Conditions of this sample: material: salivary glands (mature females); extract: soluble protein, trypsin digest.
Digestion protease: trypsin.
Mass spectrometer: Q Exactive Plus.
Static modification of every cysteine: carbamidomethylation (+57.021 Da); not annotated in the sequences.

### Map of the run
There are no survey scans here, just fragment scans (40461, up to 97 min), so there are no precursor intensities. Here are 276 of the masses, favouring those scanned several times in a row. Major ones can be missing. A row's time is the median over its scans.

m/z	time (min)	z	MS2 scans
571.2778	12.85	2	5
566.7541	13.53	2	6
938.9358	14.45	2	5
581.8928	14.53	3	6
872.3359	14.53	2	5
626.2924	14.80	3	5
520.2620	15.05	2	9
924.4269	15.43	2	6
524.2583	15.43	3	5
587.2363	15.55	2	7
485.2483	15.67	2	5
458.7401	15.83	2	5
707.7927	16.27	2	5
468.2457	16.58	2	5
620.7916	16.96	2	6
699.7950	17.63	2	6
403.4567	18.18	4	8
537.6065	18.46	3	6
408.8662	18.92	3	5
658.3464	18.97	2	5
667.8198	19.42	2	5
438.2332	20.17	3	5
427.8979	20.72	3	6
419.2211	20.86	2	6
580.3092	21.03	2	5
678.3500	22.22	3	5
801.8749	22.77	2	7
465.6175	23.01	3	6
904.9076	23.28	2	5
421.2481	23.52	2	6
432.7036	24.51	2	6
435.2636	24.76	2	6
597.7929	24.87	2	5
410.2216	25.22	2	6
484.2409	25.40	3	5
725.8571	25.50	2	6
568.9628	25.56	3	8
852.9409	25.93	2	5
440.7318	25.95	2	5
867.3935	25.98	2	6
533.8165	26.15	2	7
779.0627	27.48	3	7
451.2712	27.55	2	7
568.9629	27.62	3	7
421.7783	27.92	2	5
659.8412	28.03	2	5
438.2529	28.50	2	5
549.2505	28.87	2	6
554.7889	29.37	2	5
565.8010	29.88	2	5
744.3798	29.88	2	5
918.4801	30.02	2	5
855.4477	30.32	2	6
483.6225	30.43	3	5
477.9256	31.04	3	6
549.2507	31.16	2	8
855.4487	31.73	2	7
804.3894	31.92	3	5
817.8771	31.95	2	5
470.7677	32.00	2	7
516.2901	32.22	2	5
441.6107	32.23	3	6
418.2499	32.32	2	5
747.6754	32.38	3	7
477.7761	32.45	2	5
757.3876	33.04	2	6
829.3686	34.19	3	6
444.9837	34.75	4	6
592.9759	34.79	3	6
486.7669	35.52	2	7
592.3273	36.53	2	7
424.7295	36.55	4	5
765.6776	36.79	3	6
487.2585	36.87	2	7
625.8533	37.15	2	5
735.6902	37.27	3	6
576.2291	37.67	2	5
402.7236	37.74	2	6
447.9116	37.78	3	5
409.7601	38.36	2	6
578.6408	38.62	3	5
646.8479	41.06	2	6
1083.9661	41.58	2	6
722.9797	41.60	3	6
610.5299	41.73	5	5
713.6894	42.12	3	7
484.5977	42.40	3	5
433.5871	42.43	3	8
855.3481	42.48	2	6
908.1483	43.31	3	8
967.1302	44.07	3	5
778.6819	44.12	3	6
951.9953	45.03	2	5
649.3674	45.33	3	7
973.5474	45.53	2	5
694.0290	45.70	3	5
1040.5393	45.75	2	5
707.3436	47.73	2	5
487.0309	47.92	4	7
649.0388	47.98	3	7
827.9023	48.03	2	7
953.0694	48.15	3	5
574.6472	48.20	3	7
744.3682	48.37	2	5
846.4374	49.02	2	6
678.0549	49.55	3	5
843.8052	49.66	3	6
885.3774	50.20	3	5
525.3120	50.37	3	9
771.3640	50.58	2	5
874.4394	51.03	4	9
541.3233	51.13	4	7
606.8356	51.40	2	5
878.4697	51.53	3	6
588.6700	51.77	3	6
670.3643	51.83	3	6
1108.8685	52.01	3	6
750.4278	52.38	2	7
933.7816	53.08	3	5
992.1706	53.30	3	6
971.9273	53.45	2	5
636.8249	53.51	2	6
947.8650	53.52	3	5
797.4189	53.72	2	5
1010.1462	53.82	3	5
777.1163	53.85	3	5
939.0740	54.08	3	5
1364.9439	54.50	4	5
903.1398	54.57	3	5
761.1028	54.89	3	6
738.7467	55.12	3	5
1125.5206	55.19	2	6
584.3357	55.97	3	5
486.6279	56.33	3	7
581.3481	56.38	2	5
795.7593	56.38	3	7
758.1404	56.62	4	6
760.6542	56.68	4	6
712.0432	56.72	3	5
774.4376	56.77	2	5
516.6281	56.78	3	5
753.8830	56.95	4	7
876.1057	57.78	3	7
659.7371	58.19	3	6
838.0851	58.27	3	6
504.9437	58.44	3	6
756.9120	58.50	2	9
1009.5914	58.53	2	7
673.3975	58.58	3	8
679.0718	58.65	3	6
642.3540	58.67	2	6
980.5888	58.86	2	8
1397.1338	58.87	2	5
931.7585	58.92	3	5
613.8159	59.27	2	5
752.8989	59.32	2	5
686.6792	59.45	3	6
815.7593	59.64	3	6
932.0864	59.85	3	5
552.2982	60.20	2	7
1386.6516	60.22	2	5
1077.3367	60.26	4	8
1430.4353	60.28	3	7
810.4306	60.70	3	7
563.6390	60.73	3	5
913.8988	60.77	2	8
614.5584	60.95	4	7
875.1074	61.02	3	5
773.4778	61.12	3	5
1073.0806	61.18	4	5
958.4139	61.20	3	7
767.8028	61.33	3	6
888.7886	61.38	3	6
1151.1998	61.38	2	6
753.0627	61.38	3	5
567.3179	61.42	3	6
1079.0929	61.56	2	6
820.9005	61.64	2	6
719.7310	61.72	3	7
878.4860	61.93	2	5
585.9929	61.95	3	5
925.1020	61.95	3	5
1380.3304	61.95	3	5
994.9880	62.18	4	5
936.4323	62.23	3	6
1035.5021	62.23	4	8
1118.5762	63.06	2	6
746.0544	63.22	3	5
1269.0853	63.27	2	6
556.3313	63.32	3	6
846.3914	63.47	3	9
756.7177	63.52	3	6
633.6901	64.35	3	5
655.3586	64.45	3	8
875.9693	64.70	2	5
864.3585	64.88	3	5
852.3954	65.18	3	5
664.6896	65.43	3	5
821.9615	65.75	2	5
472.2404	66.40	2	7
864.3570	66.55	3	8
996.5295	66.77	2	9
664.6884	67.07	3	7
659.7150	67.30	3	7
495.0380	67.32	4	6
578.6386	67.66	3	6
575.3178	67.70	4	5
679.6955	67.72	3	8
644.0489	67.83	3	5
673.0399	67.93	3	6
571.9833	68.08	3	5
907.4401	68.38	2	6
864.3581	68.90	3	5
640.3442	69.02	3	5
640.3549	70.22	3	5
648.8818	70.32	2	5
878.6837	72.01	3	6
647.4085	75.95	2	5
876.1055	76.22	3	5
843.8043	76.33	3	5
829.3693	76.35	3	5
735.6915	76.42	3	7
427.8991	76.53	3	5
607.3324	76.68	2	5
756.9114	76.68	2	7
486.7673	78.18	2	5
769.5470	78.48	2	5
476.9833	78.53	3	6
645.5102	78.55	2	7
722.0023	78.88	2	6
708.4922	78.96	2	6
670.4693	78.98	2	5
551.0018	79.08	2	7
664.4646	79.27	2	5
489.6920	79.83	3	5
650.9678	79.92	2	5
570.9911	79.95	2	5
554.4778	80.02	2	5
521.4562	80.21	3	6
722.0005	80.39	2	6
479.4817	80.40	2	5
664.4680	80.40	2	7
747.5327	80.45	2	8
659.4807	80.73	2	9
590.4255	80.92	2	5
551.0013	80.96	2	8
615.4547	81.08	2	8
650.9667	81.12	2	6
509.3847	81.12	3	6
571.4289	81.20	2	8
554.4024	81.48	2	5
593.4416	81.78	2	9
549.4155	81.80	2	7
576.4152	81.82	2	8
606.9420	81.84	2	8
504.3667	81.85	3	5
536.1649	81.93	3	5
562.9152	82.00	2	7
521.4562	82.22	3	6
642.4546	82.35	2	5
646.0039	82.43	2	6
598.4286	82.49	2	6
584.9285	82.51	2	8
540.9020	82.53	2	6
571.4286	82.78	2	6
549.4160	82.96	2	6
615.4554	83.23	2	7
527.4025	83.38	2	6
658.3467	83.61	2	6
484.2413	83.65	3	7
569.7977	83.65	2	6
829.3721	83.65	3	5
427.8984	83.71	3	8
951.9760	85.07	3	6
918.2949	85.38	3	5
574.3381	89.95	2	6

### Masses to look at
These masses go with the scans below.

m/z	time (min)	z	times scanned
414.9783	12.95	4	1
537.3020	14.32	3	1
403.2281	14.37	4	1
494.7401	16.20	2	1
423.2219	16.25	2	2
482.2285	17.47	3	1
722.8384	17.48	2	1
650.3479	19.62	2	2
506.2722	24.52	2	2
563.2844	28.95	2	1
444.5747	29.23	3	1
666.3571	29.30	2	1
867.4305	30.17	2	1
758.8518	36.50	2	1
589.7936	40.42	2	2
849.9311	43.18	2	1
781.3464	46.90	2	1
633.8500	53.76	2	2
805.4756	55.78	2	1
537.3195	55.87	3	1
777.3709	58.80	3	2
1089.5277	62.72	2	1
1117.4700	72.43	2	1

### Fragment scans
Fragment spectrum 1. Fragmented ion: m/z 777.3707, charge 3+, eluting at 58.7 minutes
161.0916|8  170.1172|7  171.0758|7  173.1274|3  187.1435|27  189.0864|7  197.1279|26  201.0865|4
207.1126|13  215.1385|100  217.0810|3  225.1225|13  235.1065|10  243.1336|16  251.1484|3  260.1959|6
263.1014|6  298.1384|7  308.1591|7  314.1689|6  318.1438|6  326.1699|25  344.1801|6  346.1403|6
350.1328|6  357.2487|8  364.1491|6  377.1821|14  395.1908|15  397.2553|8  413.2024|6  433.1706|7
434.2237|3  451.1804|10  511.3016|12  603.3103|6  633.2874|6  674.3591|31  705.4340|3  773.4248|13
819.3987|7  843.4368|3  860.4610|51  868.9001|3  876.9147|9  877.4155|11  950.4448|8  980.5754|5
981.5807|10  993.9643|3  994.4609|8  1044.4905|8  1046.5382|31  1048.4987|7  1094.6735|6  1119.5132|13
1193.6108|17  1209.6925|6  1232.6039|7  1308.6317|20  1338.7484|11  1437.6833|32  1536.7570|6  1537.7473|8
Ion assignments: 260.1959 y2 +IK, 397.2553 y3 +H, 511.3016 y4 +N, 674.3591 y5 +Y, 773.4248 y6 +V, 860.4610 y7 +S, 1046.5382 y8 +W, 1193.6108 y9 +F, 1308.6317 y10 +D, 1437.6833 y11 +E, 1536.7570 y12 +V, 819.3987 y13++ +T, 876.9147 y14++ +D, 950.4448 y15++ +F, 993.9643 y16++ +S, 1044.4905 y17++ +T, 243.1336 b2 +EI, 344.1801 b3 +T, 843.4368 y7-NH3, 225.1225 b2-H2O, 326.1699 b3-H2O, 413.2024 b4-H2O, 215.1385 a2, 161.0916 int. TS-CO, 171.0758 int. TS-H2O, 189.0864 int. TS, 207.1126 int. SF-CO, 217.0810 int. DT, 235.1065 int. SF, 251.1484 int. HI, 263.1014 int. FD, 346.1403 int. FDT-H2O, 350.1328 int. SFD, 364.1491 int. FDT, 377.1821 int. VYN, 451.1804 int. TSFD, 877.4155 y14++ 13C, 1537.7473 y12 13C
Possible sequences:
1. EITSFDTVEDFWSVYNHIK - almost certain, 99%

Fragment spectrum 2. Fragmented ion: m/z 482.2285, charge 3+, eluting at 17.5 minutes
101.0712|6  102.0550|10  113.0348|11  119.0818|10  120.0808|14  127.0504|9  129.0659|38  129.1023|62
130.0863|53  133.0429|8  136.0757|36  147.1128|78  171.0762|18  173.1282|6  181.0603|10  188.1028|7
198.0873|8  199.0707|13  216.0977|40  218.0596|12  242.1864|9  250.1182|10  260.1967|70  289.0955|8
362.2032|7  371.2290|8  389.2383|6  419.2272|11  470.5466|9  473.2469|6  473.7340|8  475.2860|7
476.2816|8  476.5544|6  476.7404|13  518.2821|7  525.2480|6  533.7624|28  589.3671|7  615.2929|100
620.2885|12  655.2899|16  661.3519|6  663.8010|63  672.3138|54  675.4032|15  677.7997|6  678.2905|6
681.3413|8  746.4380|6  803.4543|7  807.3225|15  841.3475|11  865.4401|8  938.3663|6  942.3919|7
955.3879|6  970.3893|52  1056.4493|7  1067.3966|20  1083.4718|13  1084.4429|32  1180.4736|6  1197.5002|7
Ion assignments: 147.1128 y1 +K, 260.1967 y2 +I, 389.2383 y3 +E, 518.2821 y4 +E, 681.3413 y5 +Y, 419.2272 y6++ +R, 476.7404 y7++ +D, 533.7624 y8++ +N, 615.2929 y9++ +Y, 672.3138 y10++ +N, 216.0977 b2 +TN, 129.1023 y1-H2O, 130.0863 y1-NH3, 242.1864 y2-H2O, 371.2290 y3-H2O, 525.2480 y8-NH3++, 663.8010 y10-NH3++, 198.0873 b2-H2O, 199.0707 b2-NH3, 188.1028 a2, 476.5544 prec-NH3+++, 102.0550 imm. E, 136.0757 imm. Y
Possible sequences:
1. TNYNDRYEEIK - almost certain, 99%

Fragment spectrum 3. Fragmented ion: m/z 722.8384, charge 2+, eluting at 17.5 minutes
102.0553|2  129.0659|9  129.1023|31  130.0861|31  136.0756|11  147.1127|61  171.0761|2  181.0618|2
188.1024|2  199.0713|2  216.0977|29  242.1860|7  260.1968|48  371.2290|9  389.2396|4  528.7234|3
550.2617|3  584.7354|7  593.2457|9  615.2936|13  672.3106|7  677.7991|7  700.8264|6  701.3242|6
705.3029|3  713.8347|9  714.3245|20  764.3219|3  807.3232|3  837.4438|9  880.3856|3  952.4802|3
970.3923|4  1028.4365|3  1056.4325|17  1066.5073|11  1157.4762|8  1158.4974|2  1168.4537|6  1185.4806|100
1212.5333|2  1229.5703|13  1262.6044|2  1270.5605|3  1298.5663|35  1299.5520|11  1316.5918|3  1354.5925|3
The same neutral mass as scan 2, in a different charge state and at about the same time. The peaks in common include scan 2's b2, y1, y2, y3, y9++ and y10++.
Ion assignments: 147.1127 y1 +K, 260.1968 y2 +I, 389.2396 y3 +E, 837.4438 y6 +RYE, 952.4802 y7 +D, 1066.5073 y8 +N, 1229.5703 y9 +Y, 615.2936 y9++, 672.3106 y10++ +N, 216.0977 b2 +TN, 764.3219 b6, 1056.4325 b8 +YE, 528.7234 b8++, 1185.4806 b9 +E, 593.2457 b9++, 1298.5663 b10 +I, 129.1023 y1-H2O, 130.0861 y1-NH3, 242.1860 y2-H2O, 371.2290 y3-H2O, 199.0713 b2-NH3, 1168.4537 b9-NH3, 584.7354 b9-NH3++, 188.1024 a2, 1028.4365 a8, 713.8347 prec-H2O++, 714.3245 prec-NH3++, 102.0553 imm. E, 136.0756 imm. Y
Possible sequences:
1. TNYNDRYEEIK - almost certain, 99%

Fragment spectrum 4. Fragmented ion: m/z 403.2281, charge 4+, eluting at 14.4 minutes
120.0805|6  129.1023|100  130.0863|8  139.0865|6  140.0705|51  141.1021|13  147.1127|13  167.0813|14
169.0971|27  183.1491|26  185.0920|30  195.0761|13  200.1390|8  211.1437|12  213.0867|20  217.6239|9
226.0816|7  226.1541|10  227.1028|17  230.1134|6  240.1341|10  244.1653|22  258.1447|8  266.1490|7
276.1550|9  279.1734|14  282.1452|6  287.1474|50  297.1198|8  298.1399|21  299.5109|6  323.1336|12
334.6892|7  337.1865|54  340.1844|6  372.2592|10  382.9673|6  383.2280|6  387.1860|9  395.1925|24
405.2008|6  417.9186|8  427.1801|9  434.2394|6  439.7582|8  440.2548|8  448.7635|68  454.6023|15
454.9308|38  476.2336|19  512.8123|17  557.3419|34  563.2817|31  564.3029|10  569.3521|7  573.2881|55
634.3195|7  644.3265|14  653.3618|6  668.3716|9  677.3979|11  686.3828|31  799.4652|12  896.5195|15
Ion assignments: 147.1127 y1 +K, 244.1653 y2 +P, 372.2592 y3 +K, 557.3419 y5 +GQ, 279.1734 y5++, 686.3828 y6 +E, 799.4652 y7 +L, 896.5195 y8 +P, 448.7635 y8++, 299.5109 y8+++, 512.8123 y9++ +K, 569.3521 y10++ +L, 417.9186 y11+++ +N, 129.1023 y1-H2O, 130.0863 y1-NH3, 226.1541 y2-H2O, 668.3716 y6-H2O, 334.6892 y6-H2O++, 439.7582 y8-H2O++, 440.2548 y8-NH3++, 213.0867 b2-H2O, 340.1844 int. PLE, 653.3618 int. PLEGQK
Possible sequences:
1. ETQNLKPLEGQKPK - almost certain, 99%

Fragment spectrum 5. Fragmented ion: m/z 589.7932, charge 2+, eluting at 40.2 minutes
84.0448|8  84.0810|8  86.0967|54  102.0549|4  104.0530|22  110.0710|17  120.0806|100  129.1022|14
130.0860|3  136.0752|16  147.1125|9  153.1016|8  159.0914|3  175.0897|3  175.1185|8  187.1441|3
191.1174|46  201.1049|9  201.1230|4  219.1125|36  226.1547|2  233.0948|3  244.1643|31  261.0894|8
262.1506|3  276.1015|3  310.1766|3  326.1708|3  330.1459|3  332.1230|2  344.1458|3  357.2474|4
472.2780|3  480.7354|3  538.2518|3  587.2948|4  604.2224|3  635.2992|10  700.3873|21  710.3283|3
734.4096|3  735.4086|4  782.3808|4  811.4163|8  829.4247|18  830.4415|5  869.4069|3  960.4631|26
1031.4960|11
Ion assignments: 147.1125 y1 +K, 244.1643 y2 +P, 357.2474 y3 +L, 472.2780 y4 +D, 587.2948 y5 +D, 700.3873 y6 +L, 829.4247 y7 +E, 960.4631 y8 +M, 480.7354 y8++, 1031.4960 y9 +A, 219.1125 b2 +FA, 129.1022 y1-H2O, 130.0860 y1-NH3, 226.1547 y2-H2O, 811.4163 y7-H2O, 201.1049 b2-H2O, 191.1174 a2, 233.0948 int. ME-CO, 261.0894 int. ME, 326.1708 int. DLP, 332.1230 int. AME, 344.1458 int. LDD, 84.0448 imm. E-H2O, 84.0810 imm. K-NH3, 86.0967 imm. L/I, 102.0549 imm. E, 104.0530 imm. M, 120.0806 imm. F
Possible sequences:
1. FAMELDDLPK - almost certain, 99%

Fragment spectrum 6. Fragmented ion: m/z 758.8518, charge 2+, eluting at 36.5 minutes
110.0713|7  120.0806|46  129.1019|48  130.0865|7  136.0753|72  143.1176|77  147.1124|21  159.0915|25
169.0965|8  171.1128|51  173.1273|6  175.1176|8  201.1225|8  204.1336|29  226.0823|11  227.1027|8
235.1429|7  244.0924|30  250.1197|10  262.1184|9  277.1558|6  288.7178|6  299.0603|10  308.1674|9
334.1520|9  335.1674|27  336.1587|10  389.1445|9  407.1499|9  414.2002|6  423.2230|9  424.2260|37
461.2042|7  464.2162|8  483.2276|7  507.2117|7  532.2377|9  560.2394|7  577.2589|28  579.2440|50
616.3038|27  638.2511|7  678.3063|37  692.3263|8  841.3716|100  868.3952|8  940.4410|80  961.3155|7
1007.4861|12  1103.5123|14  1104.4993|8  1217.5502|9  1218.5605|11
Ion assignments: 147.1124 y1 +K, 204.1336 y2 +G, 464.2162 y4 +EM, 579.2440 y5 +D, 678.3063 y6 +V, 841.3716 y7 +Y, 940.4410 y8 +V, 1103.5123 y9 +Y, 1217.5502 y10 +N, 171.1128 b2 +GL, 414.2002 b4 +EN, 577.2589 b5 +Y, 129.1019 y1-H2O, 130.0865 y1-NH3, 560.2394 b5-NH3, 143.1176 a2, 226.0823 int. EN-H2O, 244.0924 int. EN, 136.0753 imm. Y, 1218.5605 y10 13C
Possible sequences:
1. GLENYVYVDEMGK - almost certain, 99%

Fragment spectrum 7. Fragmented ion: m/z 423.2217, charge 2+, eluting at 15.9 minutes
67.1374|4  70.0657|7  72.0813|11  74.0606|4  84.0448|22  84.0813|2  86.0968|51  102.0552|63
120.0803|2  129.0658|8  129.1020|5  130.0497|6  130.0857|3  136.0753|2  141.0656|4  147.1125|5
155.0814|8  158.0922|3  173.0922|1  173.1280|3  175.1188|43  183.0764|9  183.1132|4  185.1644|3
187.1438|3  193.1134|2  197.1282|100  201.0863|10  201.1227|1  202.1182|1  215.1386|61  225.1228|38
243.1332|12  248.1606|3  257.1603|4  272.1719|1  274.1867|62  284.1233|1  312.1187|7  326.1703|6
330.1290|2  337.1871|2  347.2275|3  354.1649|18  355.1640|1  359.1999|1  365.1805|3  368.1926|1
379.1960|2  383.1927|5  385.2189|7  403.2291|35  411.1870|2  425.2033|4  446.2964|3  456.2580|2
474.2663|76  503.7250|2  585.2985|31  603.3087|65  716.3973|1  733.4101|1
Ion assignments: 175.1188 y1 +R, 274.1867 y2 +V, 403.2291 y3 +E, 474.2663 y4 +A, 603.3087 y5 +E, 716.3973 y6 +L, 243.1332 b2 +EL, 158.0922 y1-NH3, 257.1603 y2-NH3, 385.2189 y3-H2O, 456.2580 y4-H2O, 585.2985 y5-H2O, 225.1228 b2-H2O, 354.1649 b3-H2O, 425.2033 b4-H2O, 102.0552 a1, 215.1386 a2, 173.0922 int. EA-CO, 183.0764 int. EA-H2O, 201.0863 int. EA, 312.1187 int. EAE-H2O, 330.1290 int. EAE, 72.0813 imm. V, 84.0448 imm. E-H2O, 86.0968 imm. L/I
Possible sequences:
1. ELEAEVR - almost certain, 99%

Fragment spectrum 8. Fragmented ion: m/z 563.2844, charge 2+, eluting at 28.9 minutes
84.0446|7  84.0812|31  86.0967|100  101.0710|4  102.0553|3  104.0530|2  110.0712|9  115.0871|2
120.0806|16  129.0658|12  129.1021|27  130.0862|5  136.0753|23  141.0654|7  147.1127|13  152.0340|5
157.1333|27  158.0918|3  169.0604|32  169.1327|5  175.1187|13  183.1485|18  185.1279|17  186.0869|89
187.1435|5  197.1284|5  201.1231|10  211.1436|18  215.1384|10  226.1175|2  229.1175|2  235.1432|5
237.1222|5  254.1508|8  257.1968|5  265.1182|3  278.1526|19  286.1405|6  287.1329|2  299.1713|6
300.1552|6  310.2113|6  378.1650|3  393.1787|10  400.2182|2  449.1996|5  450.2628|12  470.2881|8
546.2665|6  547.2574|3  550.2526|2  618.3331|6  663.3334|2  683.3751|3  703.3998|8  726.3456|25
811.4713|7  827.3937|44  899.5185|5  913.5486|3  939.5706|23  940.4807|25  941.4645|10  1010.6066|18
Ion assignments: 147.1127 y1 +K, 278.1526 y2 +M, 393.1787 y3 +D, 726.3456 y6 +YGL, 827.3937 y7 +T, 940.4807 y8 +I, 186.0869 b2 +GQ, 299.1713 b3 +I, 400.2182 b4 +T, 129.1021 y1-H2O, 130.0862 y1-NH3, 169.0604 b2-NH3, 158.0918 a2, 187.1435 int. IT-CO, 197.1284 int. IT-H2O, 201.1231 int. LD-CO, 215.1384 int. IT, 229.1175 int. LD, 237.1222 int. TY-CO, 265.1182 int. TY, 286.1405 int. GLD, 449.1996 int. YGLD, 84.0446 imm. Q-NH3, 84.0812 imm. K-NH3, 86.0967 imm. L/I, 101.0710 imm. Q, 104.0530 imm. M, 136.0753 imm. Y
Possible sequences:
1. GQITYGLDMK - almost certain, 99%

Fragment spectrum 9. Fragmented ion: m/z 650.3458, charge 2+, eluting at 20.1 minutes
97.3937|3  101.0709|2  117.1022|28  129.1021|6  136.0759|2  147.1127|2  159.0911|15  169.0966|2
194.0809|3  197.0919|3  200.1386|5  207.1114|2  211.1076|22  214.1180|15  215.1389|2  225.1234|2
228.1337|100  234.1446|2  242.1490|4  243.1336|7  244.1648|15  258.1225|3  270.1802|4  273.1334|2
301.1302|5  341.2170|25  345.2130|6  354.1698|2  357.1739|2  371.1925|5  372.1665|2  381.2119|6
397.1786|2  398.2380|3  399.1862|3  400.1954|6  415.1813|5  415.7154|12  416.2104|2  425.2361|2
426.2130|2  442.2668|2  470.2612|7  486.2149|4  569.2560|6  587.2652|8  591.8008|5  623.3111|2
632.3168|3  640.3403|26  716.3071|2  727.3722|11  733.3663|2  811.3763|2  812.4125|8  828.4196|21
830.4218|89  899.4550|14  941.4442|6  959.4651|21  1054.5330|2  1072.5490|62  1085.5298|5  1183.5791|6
Ion assignments: 147.1127 y1 +K, 244.1648 y2 +P, 345.2130 y3 +T, 632.3168 y6 +TDA, 733.3663 y7 +T, 830.4218 y8 +P, 415.7154 y8++, 959.4651 y9 +E, 1072.5490 y10 +L, 228.1337 b2 +VQ, 341.2170 b3 +L, 470.2612 b4 +E, 129.1021 y1-H2O, 398.2380 y4-H2O, 812.4125 y8-H2O, 1054.5330 y10-H2O, 1183.5791 y11-NH3, 591.8008 y11-H2O++, 211.1076 b2-NH3, 200.1386 a2, 442.2668 a4, 215.1389 int. LE-CO, 225.1234 int. LE-H2O, 242.1490 int. QL, 243.1336 int. LE, 371.1925 int. QLE, 415.1813 int. PTTD, 486.2149 int. PTTDA, 587.2652 int. PTTDAT, 101.0709 imm. Q
Possible sequences:
1. VQLEPTTDATPK - almost certain, 99%

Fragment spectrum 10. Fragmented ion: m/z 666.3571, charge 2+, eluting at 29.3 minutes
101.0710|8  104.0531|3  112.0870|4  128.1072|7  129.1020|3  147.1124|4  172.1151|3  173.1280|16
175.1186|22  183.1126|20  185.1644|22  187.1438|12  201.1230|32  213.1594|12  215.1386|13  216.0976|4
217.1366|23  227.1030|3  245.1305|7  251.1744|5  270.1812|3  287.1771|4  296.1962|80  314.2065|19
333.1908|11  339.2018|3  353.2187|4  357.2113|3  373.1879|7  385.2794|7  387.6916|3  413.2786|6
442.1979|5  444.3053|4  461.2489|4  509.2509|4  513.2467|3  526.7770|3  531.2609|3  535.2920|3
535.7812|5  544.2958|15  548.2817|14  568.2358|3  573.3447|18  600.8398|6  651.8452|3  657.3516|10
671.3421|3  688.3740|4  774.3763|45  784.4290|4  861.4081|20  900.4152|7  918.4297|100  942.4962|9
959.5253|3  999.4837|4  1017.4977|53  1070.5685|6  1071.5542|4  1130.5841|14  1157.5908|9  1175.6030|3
Ion assignments: 175.1186 y1 +R, 444.3053 y3 +LR, 573.3447 y4 +E, 688.3740 y5 +D, 959.5253 y8 +SAL, 544.2958 y9++ +Q, 600.8398 y10++ +I, 245.1305 b2 +MI, 373.1879 b3 +Q, 531.2609 b5 +SA, 1157.5908 b10, 671.3421 y5-NH3, 784.4290 y6-NH3, 942.4962 y8-NH3, 1070.5685 y9-NH3, 535.2920 y9-H2O++, 535.7812 y9-NH3++, 513.2467 b5-H2O, 217.1366 a2, 657.3516 prec-H2O++, 101.0710 imm. Q, 104.0531 imm. M, 112.0870 imm. R-NH3
Possible sequences:
1. MIQSALDELRR - almost certain, 99%
Apparently also in the isolation window: VTIVGSPESQWK, charge 2, m/z 665.85; its peaks: 147.1124 y1, 201.1230 b2, 314.2065 b3, 333.1908 y2, 413.2786 b4, 461.2489 y3, 548.2817 y4, 774.3763 y6, 861.4081 y7, 918.4297 y8, 1017.4977 y9, 1130.5841 y10

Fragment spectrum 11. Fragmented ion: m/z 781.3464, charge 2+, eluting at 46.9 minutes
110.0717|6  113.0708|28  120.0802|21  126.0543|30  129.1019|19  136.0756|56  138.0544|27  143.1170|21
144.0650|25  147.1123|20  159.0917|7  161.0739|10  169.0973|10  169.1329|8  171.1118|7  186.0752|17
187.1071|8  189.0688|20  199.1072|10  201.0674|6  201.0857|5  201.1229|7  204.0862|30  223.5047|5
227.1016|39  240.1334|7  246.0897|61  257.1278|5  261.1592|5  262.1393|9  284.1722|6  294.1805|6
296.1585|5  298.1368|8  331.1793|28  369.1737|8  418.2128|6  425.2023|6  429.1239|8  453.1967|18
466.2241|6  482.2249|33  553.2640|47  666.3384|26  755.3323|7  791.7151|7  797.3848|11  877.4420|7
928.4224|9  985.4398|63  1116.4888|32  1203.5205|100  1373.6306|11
Ion assignments: 147.1123 y1 +K, 262.1393 y2 +D, 425.2023 y3 +Y, 482.2249 y4 +G, 553.2640 y5 +A, 666.3384 y6 +I, 797.3848 y7 +M, 928.4224 y8 +M, 985.4398 y9 +G, 1116.4888 y10 +M, 1203.5205 y11 +S, 1373.6306 y13 +GL, 189.0688 b2 +GM, 246.0897 b3 +G, 129.1019 y1-H2O, 161.0739 a2, 143.1170 int. GL-CO, 171.1118 int. GL, 201.1229 int. LS, 136.0756 imm. Y
Possible sequences:
1. GMGLSMGMMIAGYDK - almost certain, 99%

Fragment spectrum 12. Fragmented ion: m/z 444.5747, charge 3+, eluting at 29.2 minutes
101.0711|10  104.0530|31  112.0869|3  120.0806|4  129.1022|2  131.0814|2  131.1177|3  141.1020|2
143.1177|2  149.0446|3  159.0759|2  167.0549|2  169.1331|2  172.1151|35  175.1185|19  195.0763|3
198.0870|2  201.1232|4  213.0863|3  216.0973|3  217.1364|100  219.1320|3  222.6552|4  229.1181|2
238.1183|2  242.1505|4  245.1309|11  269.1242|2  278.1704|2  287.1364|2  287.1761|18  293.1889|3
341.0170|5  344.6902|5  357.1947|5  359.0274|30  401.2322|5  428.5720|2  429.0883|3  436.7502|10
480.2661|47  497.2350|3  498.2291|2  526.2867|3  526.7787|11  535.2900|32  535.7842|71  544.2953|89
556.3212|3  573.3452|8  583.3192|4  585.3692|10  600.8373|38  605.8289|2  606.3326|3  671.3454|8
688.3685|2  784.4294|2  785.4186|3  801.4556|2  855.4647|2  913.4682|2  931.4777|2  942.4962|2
Same neutral mass as scan 10, in a different charge state and at about the same time. Recurring here: that scan's b2, y1, y4, y5, y9++ and y10++.
Ion assignments: 175.1185 y1 +R, 222.6552 y3++ +LR, 573.3452 y4 +E, 287.1761 y4++, 688.3685 y5 +D, 344.6902 y5++, 801.4556 y6 +L, 401.2322 y6++, 436.7502 y7++ +A, 480.2661 y8++ +S, 544.2953 y9++ +Q, 600.8373 y10++ +I, 245.1309 b2 +MI, 556.3212 y4-NH3, 278.1704 y4-H2O++, 671.3454 y5-NH3, 784.4294 y6-NH3, 855.4647 y7-NH3, 942.4962 y8-NH3, 535.2900 y9-H2O++, 535.7842 y9-NH3++, 217.1364 a2, 131.0814 int. SA-CO, 159.0759 int. SA, 198.0870 int. QS-H2O, 201.1232 int. LD-CO, 216.0973 int. QS, 229.1181 int. LD, 242.1505 int. IQ, 269.1242 int. QSA-H2O, 287.1364 int. QSA, 101.0711 imm. Q, 104.0530 imm. M, 112.0869 imm. R-NH3
Possible sequences:
1. MIQSALDELRR - almost certain, 99%

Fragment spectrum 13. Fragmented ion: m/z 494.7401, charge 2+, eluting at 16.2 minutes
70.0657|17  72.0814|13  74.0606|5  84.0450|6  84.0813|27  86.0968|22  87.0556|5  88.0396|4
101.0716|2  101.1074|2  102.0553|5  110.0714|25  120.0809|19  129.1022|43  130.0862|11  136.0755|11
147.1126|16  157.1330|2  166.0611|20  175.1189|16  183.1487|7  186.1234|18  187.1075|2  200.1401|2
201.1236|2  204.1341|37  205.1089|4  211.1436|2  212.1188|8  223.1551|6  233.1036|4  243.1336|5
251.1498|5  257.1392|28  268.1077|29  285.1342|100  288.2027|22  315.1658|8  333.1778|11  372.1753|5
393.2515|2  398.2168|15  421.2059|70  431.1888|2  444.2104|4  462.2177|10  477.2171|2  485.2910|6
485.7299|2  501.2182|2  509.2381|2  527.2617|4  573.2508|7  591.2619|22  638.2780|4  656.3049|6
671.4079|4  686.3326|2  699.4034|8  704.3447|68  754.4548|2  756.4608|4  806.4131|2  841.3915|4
Ion assignments: 147.1126 y1 +K, 204.1341 y2 +G, 333.1778 y3 +E, 462.2177 y4 +E, 591.2619 y5 +E, 704.3447 y6 +I, 421.2059 y7++ +H, 285.1342 b2 +FH, 398.2168 b3 +I, 527.2617 b4 +E, 656.3049 b5 +E, 129.1022 y1-H2O, 130.0862 y1-NH3, 186.1234 y2-H2O, 187.1075 y2-NH3, 315.1658 y3-H2O, 444.2104 y4-H2O, 573.2508 y5-H2O, 686.3326 y6-H2O, 257.1392 a2, 485.7299 prec-H2O++, 223.1551 int. HI-CO, 243.1336 int. IE, 251.1498 int. HI, 372.1753 int. IEE, 501.2182 int. IEEE, 509.2381 int. HIEE, 84.0450 imm. E-H2O, 84.0813 imm. K-NH3, 86.0968 imm. L/I, 101.1074 imm. K, 102.0553 imm. E, 110.0714 imm. H, 120.0809 imm. F
Possible sequences:
1. FHIEEEGK - almost certain, 99%

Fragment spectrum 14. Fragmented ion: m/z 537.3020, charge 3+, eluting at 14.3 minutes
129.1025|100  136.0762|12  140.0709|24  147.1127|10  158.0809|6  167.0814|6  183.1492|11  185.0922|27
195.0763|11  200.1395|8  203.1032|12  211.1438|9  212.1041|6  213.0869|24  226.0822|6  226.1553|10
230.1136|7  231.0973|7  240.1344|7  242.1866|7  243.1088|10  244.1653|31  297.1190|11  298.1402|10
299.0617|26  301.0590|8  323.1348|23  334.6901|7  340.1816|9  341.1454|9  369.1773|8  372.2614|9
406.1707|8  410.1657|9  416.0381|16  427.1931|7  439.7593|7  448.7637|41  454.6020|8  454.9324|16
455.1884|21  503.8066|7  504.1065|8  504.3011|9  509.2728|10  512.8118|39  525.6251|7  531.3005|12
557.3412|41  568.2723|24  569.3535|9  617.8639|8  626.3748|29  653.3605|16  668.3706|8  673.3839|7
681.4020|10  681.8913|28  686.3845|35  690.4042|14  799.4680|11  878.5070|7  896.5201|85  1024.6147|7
Same neutral mass as scan 4, at another charge and at about the same time. The peaks in common include scan 4's y3, y5, y6, y7, y8, y8++, y9++ and y10++.
Ion assignments: 147.1127 y1 +K, 244.1653 y2 +P, 372.2614 y3 +K, 557.3412 y5 +GQ, 686.3845 y6 +E, 799.4680 y7 +L, 896.5201 y8 +P, 448.7637 y8++, 1024.6147 y9 +K, 512.8118 y9++, 569.3535 y10++ +L, 626.3748 y11++ +N, 690.4042 y12++ +Q, 231.0973 b2 +ET, 129.1025 y1-H2O, 226.1553 y2-H2O, 668.3706 y6-H2O, 334.6901 y6-H2O++, 878.5070 y8-H2O, 439.7593 y8-H2O++, 503.8066 y9-H2O++, 504.3011 y9-NH3++, 617.8639 y11-NH3++, 681.4020 y12-H2O++, 681.8913 y12-NH3++, 213.0869 b2-H2O, 341.1454 b3-H2O, 455.1884 b4-H2O, 568.2723 b5-H2O, 203.1032 a2, 531.3005 prec-H2O+++, 183.1492 int. PL-CO, 211.1438 int. PL, 212.1041 int. TQ-H2O, 230.1136 int. TQ, 242.1866 int. LK, 243.1088 int. QN, 653.3605 int. PLEGQK
Possible sequences:
1. ETQNLKPLEGQKPK - almost certain, 99%

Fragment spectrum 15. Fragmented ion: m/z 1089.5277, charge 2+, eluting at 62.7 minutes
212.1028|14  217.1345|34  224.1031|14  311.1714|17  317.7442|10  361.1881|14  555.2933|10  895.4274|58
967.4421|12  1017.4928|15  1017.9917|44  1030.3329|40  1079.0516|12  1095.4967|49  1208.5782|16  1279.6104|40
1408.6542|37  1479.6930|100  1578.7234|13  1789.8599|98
Ion assignments: 967.4421 y7, 1095.4967 y8 +Q, 1208.5782 y9 +I, 1279.6104 y10 +A, 1408.6542 y11 +E, 1479.6930 y12 +A, 1789.8599 y15 +PNV, 895.4274 y15++, 1017.4928 y17++ +PF, 224.1031 b3-H2O, 212.1028 int. PN, 311.1714 int. PNV, 555.2933 int. PFPNV
Possible sequences:
1. GSPFPNVAEAIQEELEEYR - highly likely, 90%

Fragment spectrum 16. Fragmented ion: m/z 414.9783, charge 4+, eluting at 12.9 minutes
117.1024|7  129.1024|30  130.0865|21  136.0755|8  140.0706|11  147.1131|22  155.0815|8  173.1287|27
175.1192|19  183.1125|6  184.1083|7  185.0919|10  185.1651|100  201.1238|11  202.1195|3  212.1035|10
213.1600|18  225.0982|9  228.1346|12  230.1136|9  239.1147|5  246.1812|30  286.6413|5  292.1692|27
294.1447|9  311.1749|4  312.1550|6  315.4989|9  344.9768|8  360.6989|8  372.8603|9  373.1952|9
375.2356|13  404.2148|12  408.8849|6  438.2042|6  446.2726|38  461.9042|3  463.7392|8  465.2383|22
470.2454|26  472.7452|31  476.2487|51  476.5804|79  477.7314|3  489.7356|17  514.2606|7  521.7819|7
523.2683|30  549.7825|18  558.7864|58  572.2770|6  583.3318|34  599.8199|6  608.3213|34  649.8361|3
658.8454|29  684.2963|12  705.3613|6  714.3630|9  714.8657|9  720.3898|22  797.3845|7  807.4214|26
Ion assignments: 175.1192 y1 +R, 375.2356 y3 +SL, 446.2726 y4 +A, 583.3318 y5 +H, 292.1692 y5++, 720.3898 y6 +H, 360.6989 y6++, 807.4214 y7 +S, 404.2148 y7++, 472.7452 y8++ +H, 315.4989 y8+++, 523.2683 y9++ +T, 558.7864 y10++ +A, 372.8603 y10+++, 608.3213 y11++ +V, 658.8454 y12++ +T, 213.1600 b2 +LV, 463.7392 y8-H2O++, 514.2606 y9-H2O++, 549.7825 y10-H2O++, 649.8361 y12-H2O++, 714.3630 y13-NH3++, 185.1651 a2, 173.1287 int. TV-CO, 183.1125 int. TV-H2O, 201.1238 int. TV, 202.1195 int. QT-CO, 212.1035 int. QT-H2O, 225.0982 int. HS, 228.1346 int. VQ, 230.1136 int. QT, 239.1147 int. TH, 373.1952 y10+++ 13C, 714.8657 y13-NH3++ 13C
Possible sequences:
1. LVQTVATHSHHASLR - almost certain, 99%

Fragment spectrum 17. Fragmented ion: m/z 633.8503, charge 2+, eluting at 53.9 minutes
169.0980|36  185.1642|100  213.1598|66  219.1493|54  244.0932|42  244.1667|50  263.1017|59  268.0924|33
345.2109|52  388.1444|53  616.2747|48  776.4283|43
Ion assignments: 345.2109 y3 +PTK, 776.4283 y7, 213.1598 b2 +VL, 185.1642 a2
Possible sequences:
1. VLMFGFNIPTK - highly likely, 90%

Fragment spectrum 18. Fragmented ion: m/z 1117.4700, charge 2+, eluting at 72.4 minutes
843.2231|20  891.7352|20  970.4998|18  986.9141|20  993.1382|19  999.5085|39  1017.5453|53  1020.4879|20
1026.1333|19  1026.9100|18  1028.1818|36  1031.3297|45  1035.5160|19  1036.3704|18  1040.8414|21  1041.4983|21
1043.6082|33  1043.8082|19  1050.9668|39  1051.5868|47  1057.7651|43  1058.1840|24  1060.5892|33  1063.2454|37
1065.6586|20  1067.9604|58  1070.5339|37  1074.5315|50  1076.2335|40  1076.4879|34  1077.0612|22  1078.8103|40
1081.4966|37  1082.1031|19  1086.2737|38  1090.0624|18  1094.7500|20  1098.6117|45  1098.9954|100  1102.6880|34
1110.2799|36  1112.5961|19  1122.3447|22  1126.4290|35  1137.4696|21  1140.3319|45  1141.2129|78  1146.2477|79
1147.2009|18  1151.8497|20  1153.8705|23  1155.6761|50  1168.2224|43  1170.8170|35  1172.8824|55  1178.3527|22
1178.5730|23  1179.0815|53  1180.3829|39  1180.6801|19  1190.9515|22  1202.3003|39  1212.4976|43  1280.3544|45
Ion assignments: nothing assigned
Possible sequences: no confident match

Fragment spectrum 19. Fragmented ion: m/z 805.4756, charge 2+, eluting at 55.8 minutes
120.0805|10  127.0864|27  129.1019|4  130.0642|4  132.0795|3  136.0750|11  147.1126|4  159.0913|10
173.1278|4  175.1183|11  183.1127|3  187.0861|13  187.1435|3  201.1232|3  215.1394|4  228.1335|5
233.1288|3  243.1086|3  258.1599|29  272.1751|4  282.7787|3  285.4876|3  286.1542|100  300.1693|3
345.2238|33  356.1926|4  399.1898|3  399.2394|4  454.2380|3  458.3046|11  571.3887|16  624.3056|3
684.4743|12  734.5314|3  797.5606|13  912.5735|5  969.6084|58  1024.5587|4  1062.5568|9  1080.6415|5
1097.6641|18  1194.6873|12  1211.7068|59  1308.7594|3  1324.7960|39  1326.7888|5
Ion assignments: 175.1183 y1 +R, 345.2238 y3 +GL, 458.3046 y4 +I, 571.3887 y5 +L, 684.4743 y6 +I, 797.5606 y7 +I, 912.5735 y8 +D, 969.6084 y9 +G, 1097.6641 y10 +Q, 1211.7068 y11 +N, 1324.7960 y12 +I, 286.1542 b2 +VW, 399.2394 b3 +I, 1080.6415 y10-NH3, 1194.6873 y11-NH3, 624.3056 b5-NH3, 258.1599 a2, 228.1335 int. IN, 243.1086 int. NQ, 272.1751 int. WI-CO, 300.1693 int. WI, 356.1926 int. INQ, 159.0913 imm. W
Possible sequences:
1. VWINQGDIILIGLR - almost certain, 99%

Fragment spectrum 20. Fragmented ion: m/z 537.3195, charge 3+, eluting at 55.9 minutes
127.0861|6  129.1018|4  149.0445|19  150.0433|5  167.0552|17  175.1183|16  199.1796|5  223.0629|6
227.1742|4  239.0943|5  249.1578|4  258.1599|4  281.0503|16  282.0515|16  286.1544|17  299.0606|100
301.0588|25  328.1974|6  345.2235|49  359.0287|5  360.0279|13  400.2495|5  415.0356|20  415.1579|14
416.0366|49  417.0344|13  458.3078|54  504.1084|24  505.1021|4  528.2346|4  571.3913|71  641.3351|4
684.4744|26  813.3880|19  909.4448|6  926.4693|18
The same neutral mass as scan 19, in a different charge state and at about the same time. Shared peaks include that scan's b2, y1, y3, y4, y5 and y6.
Ion assignments: 175.1183 y1 +R, 345.2235 y3 +GL, 458.3078 y4 +I, 571.3913 y5 +L, 684.4744 y6 +I, 286.1544 b2 +VW, 641.3351 b5 +INQ, 813.3880 b7 +GD, 926.4693 b8 +I, 328.1974 y3-NH3, 909.4448 b8-NH3, 258.1599 a2, 199.1796 int. II-CO, 227.1742 int. II, 415.1579 int. NQGD
Possible sequences:
1. VWINQGDIILIGLR - almost certain, 99%

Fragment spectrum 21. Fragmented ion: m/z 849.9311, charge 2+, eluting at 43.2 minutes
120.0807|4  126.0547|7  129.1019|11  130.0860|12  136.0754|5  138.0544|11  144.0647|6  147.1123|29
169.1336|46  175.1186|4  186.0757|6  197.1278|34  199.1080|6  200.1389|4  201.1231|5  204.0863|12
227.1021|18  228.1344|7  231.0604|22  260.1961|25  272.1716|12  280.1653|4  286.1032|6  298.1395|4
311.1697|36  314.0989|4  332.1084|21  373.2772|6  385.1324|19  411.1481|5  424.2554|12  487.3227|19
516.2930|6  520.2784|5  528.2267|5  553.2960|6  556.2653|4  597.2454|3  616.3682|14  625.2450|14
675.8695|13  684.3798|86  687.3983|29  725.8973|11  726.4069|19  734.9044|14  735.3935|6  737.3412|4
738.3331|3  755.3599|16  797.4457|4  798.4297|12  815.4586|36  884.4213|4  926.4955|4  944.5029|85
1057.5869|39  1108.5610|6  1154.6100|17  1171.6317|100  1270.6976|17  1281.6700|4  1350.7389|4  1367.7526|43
Ion assignments: 147.1123 y1 +K, 260.1961 y2 +I, 373.2772 y3 +L, 487.3227 y4 +N, 616.3682 y5 +E, 687.3983 y6 +A, 815.4586 y7 +Q, 944.5029 y8 +E, 1057.5869 y9 +L, 1171.6317 y10 +N, 1270.6976 y11 +V, 1367.7526 y12 +P, 684.3798 y12++, 734.9044 y13++ +T, 231.0604 b2 +DD, 332.1084 b3 +T, 528.2267 b5 +PV, 755.3599 b7 +NL, 129.1019 y1-H2O, 130.0860 y1-NH3, 797.4457 y7-H2O, 798.4297 y7-NH3, 926.4955 y8-H2O, 1154.6100 y10-NH3, 675.8695 y12-NH3++, 725.8973 y13-H2O++, 314.0989 b3-H2O, 411.1481 b4-H2O, 625.2450 b6-NH3, 737.3412 b7-H2O, 738.3331 b7-NH3, 169.1336 int. PV-CO, 197.1278 int. PV, 199.1080 int. TP, 200.1389 int. NL-CO, 228.1344 int. NL, 311.1697 int. PVN, 424.2554 int. PVNL, 553.2960 int. PVNLE
Possible sequences:
1. DDTPVNLEQAENLIK - almost certain, 99%

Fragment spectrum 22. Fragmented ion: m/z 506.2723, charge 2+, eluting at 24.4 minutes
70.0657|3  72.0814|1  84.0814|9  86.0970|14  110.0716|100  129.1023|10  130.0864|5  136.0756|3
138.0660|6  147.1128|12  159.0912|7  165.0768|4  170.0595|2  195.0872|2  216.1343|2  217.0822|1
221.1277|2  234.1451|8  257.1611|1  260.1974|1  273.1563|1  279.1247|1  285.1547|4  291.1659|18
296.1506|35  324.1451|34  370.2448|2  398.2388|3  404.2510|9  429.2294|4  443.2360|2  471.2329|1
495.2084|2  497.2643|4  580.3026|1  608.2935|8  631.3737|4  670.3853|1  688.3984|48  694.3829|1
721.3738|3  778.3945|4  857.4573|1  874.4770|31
Ion assignments: 147.1128 y1 +K, 234.1451 y2 +S, 291.1659 y3 +G, 404.2510 y4 +L, 631.3737 y7 +GGL, 688.3984 y8 +G, 874.4770 y9 +W, 324.1451 b2 +HW, 495.2084 b5 +GGG, 608.2935 b6 +L, 721.3738 b7 +L, 778.3945 b8 +G, 129.1023 y1-H2O, 130.0864 y1-NH3, 216.1343 y2-H2O, 273.1563 y3-H2O, 670.3853 y8-H2O, 857.4573 y9-NH3, 429.2294 y9-NH3++, 296.1506 a2, 580.3026 a6, 497.2643 prec-H2O++, 285.1547 int. GGGL, 84.0814 imm. K-NH3, 86.0970 imm. L/I, 110.0716 imm. H, 159.0912 imm. W
Possible sequences:
1. HWGGGLLGSK - almost certain, 99%

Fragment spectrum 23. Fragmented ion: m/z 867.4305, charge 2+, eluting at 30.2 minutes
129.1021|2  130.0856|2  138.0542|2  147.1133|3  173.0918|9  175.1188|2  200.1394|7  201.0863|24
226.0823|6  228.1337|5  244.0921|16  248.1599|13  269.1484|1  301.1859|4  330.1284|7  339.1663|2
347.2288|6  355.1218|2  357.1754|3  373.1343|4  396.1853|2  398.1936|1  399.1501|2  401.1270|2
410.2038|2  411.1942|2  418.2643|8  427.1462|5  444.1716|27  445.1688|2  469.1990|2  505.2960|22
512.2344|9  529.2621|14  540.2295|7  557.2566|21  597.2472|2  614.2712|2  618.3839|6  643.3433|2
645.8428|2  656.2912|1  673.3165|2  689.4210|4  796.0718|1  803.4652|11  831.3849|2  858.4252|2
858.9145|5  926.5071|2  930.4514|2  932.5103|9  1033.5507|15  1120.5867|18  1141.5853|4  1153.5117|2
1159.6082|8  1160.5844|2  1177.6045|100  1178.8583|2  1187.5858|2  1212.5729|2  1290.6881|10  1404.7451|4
Ion assignments: 147.1133 y1 +K, 248.1599 y2 +T, 347.2288 y3 +V, 418.2643 y4 +A, 505.2960 y5 +S, 618.3839 y6 +I, 689.4210 y7 +A, 803.4652 y8 +N, 932.5103 y9 +E, 1033.5507 y10 +T, 1120.5867 y11 +S, 1177.6045 y12 +G, 1290.6881 y13 +I, 645.8428 y13++, 1404.7451 y14 +N, 201.0863 b2 +AE, 330.1284 b3 +E, 444.1716 b4 +N, 557.2566 b5 +I, 614.2712 b6 +G, 129.1021 y1-H2O, 130.0856 y1-NH3, 1159.6082 y12-H2O, 1160.5844 y12-NH3, 427.1462 b4-NH3, 540.2295 b5-NH3, 597.2472 b6-NH3, 173.0918 a2, 529.2621 a5, 858.4252 prec-H2O++, 858.9145 prec-NH3++, 200.1394 int. NI-CO, 226.0823 int. EN-H2O, 228.1337 int. NI, 244.0921 int. EN, 339.1663 int. ENI-H2O, 355.1218 int. EEN-H2O, 357.1754 int. ENI, 373.1343 int. EEN
Possible sequences:
1. AEENIGSTENAISAVTK - almost certain, 99%

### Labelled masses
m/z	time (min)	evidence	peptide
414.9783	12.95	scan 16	LVQTVATHSHHASLR
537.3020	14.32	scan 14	ETQNLKPLEGQKPK
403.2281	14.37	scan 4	ETQNLKPLEGQKPK
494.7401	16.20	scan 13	FHIEEEGK
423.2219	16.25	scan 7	ELEAEVR
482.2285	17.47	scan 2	TNYNDRYEEIK
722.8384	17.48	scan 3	TNYNDRYEEIK
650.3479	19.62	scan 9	VQLEPTTDATPK
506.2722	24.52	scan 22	HWGGGLLGSK
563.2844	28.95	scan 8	GQITYGLDMK
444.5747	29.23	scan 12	MIQSALDELRR
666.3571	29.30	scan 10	MIQSALDELRR
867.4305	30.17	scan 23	AEENIGSTENAISAVTK
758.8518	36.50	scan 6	GLENYVYVDEMGK
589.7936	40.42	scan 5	FAMELDDLPK
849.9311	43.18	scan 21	DDTPVNLEQAENLIK
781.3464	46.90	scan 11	GMGLSMGMMIAGYDK
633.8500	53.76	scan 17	VLMFGFNIPTK
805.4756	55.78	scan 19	VWINQGDIILIGLR
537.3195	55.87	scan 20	VWINQGDIILIGLR
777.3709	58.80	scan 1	EITSFDTVEDFWSVYNHIK
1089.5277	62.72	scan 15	GSPFPNVAEAIQEELEEYR
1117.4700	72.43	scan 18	unassigned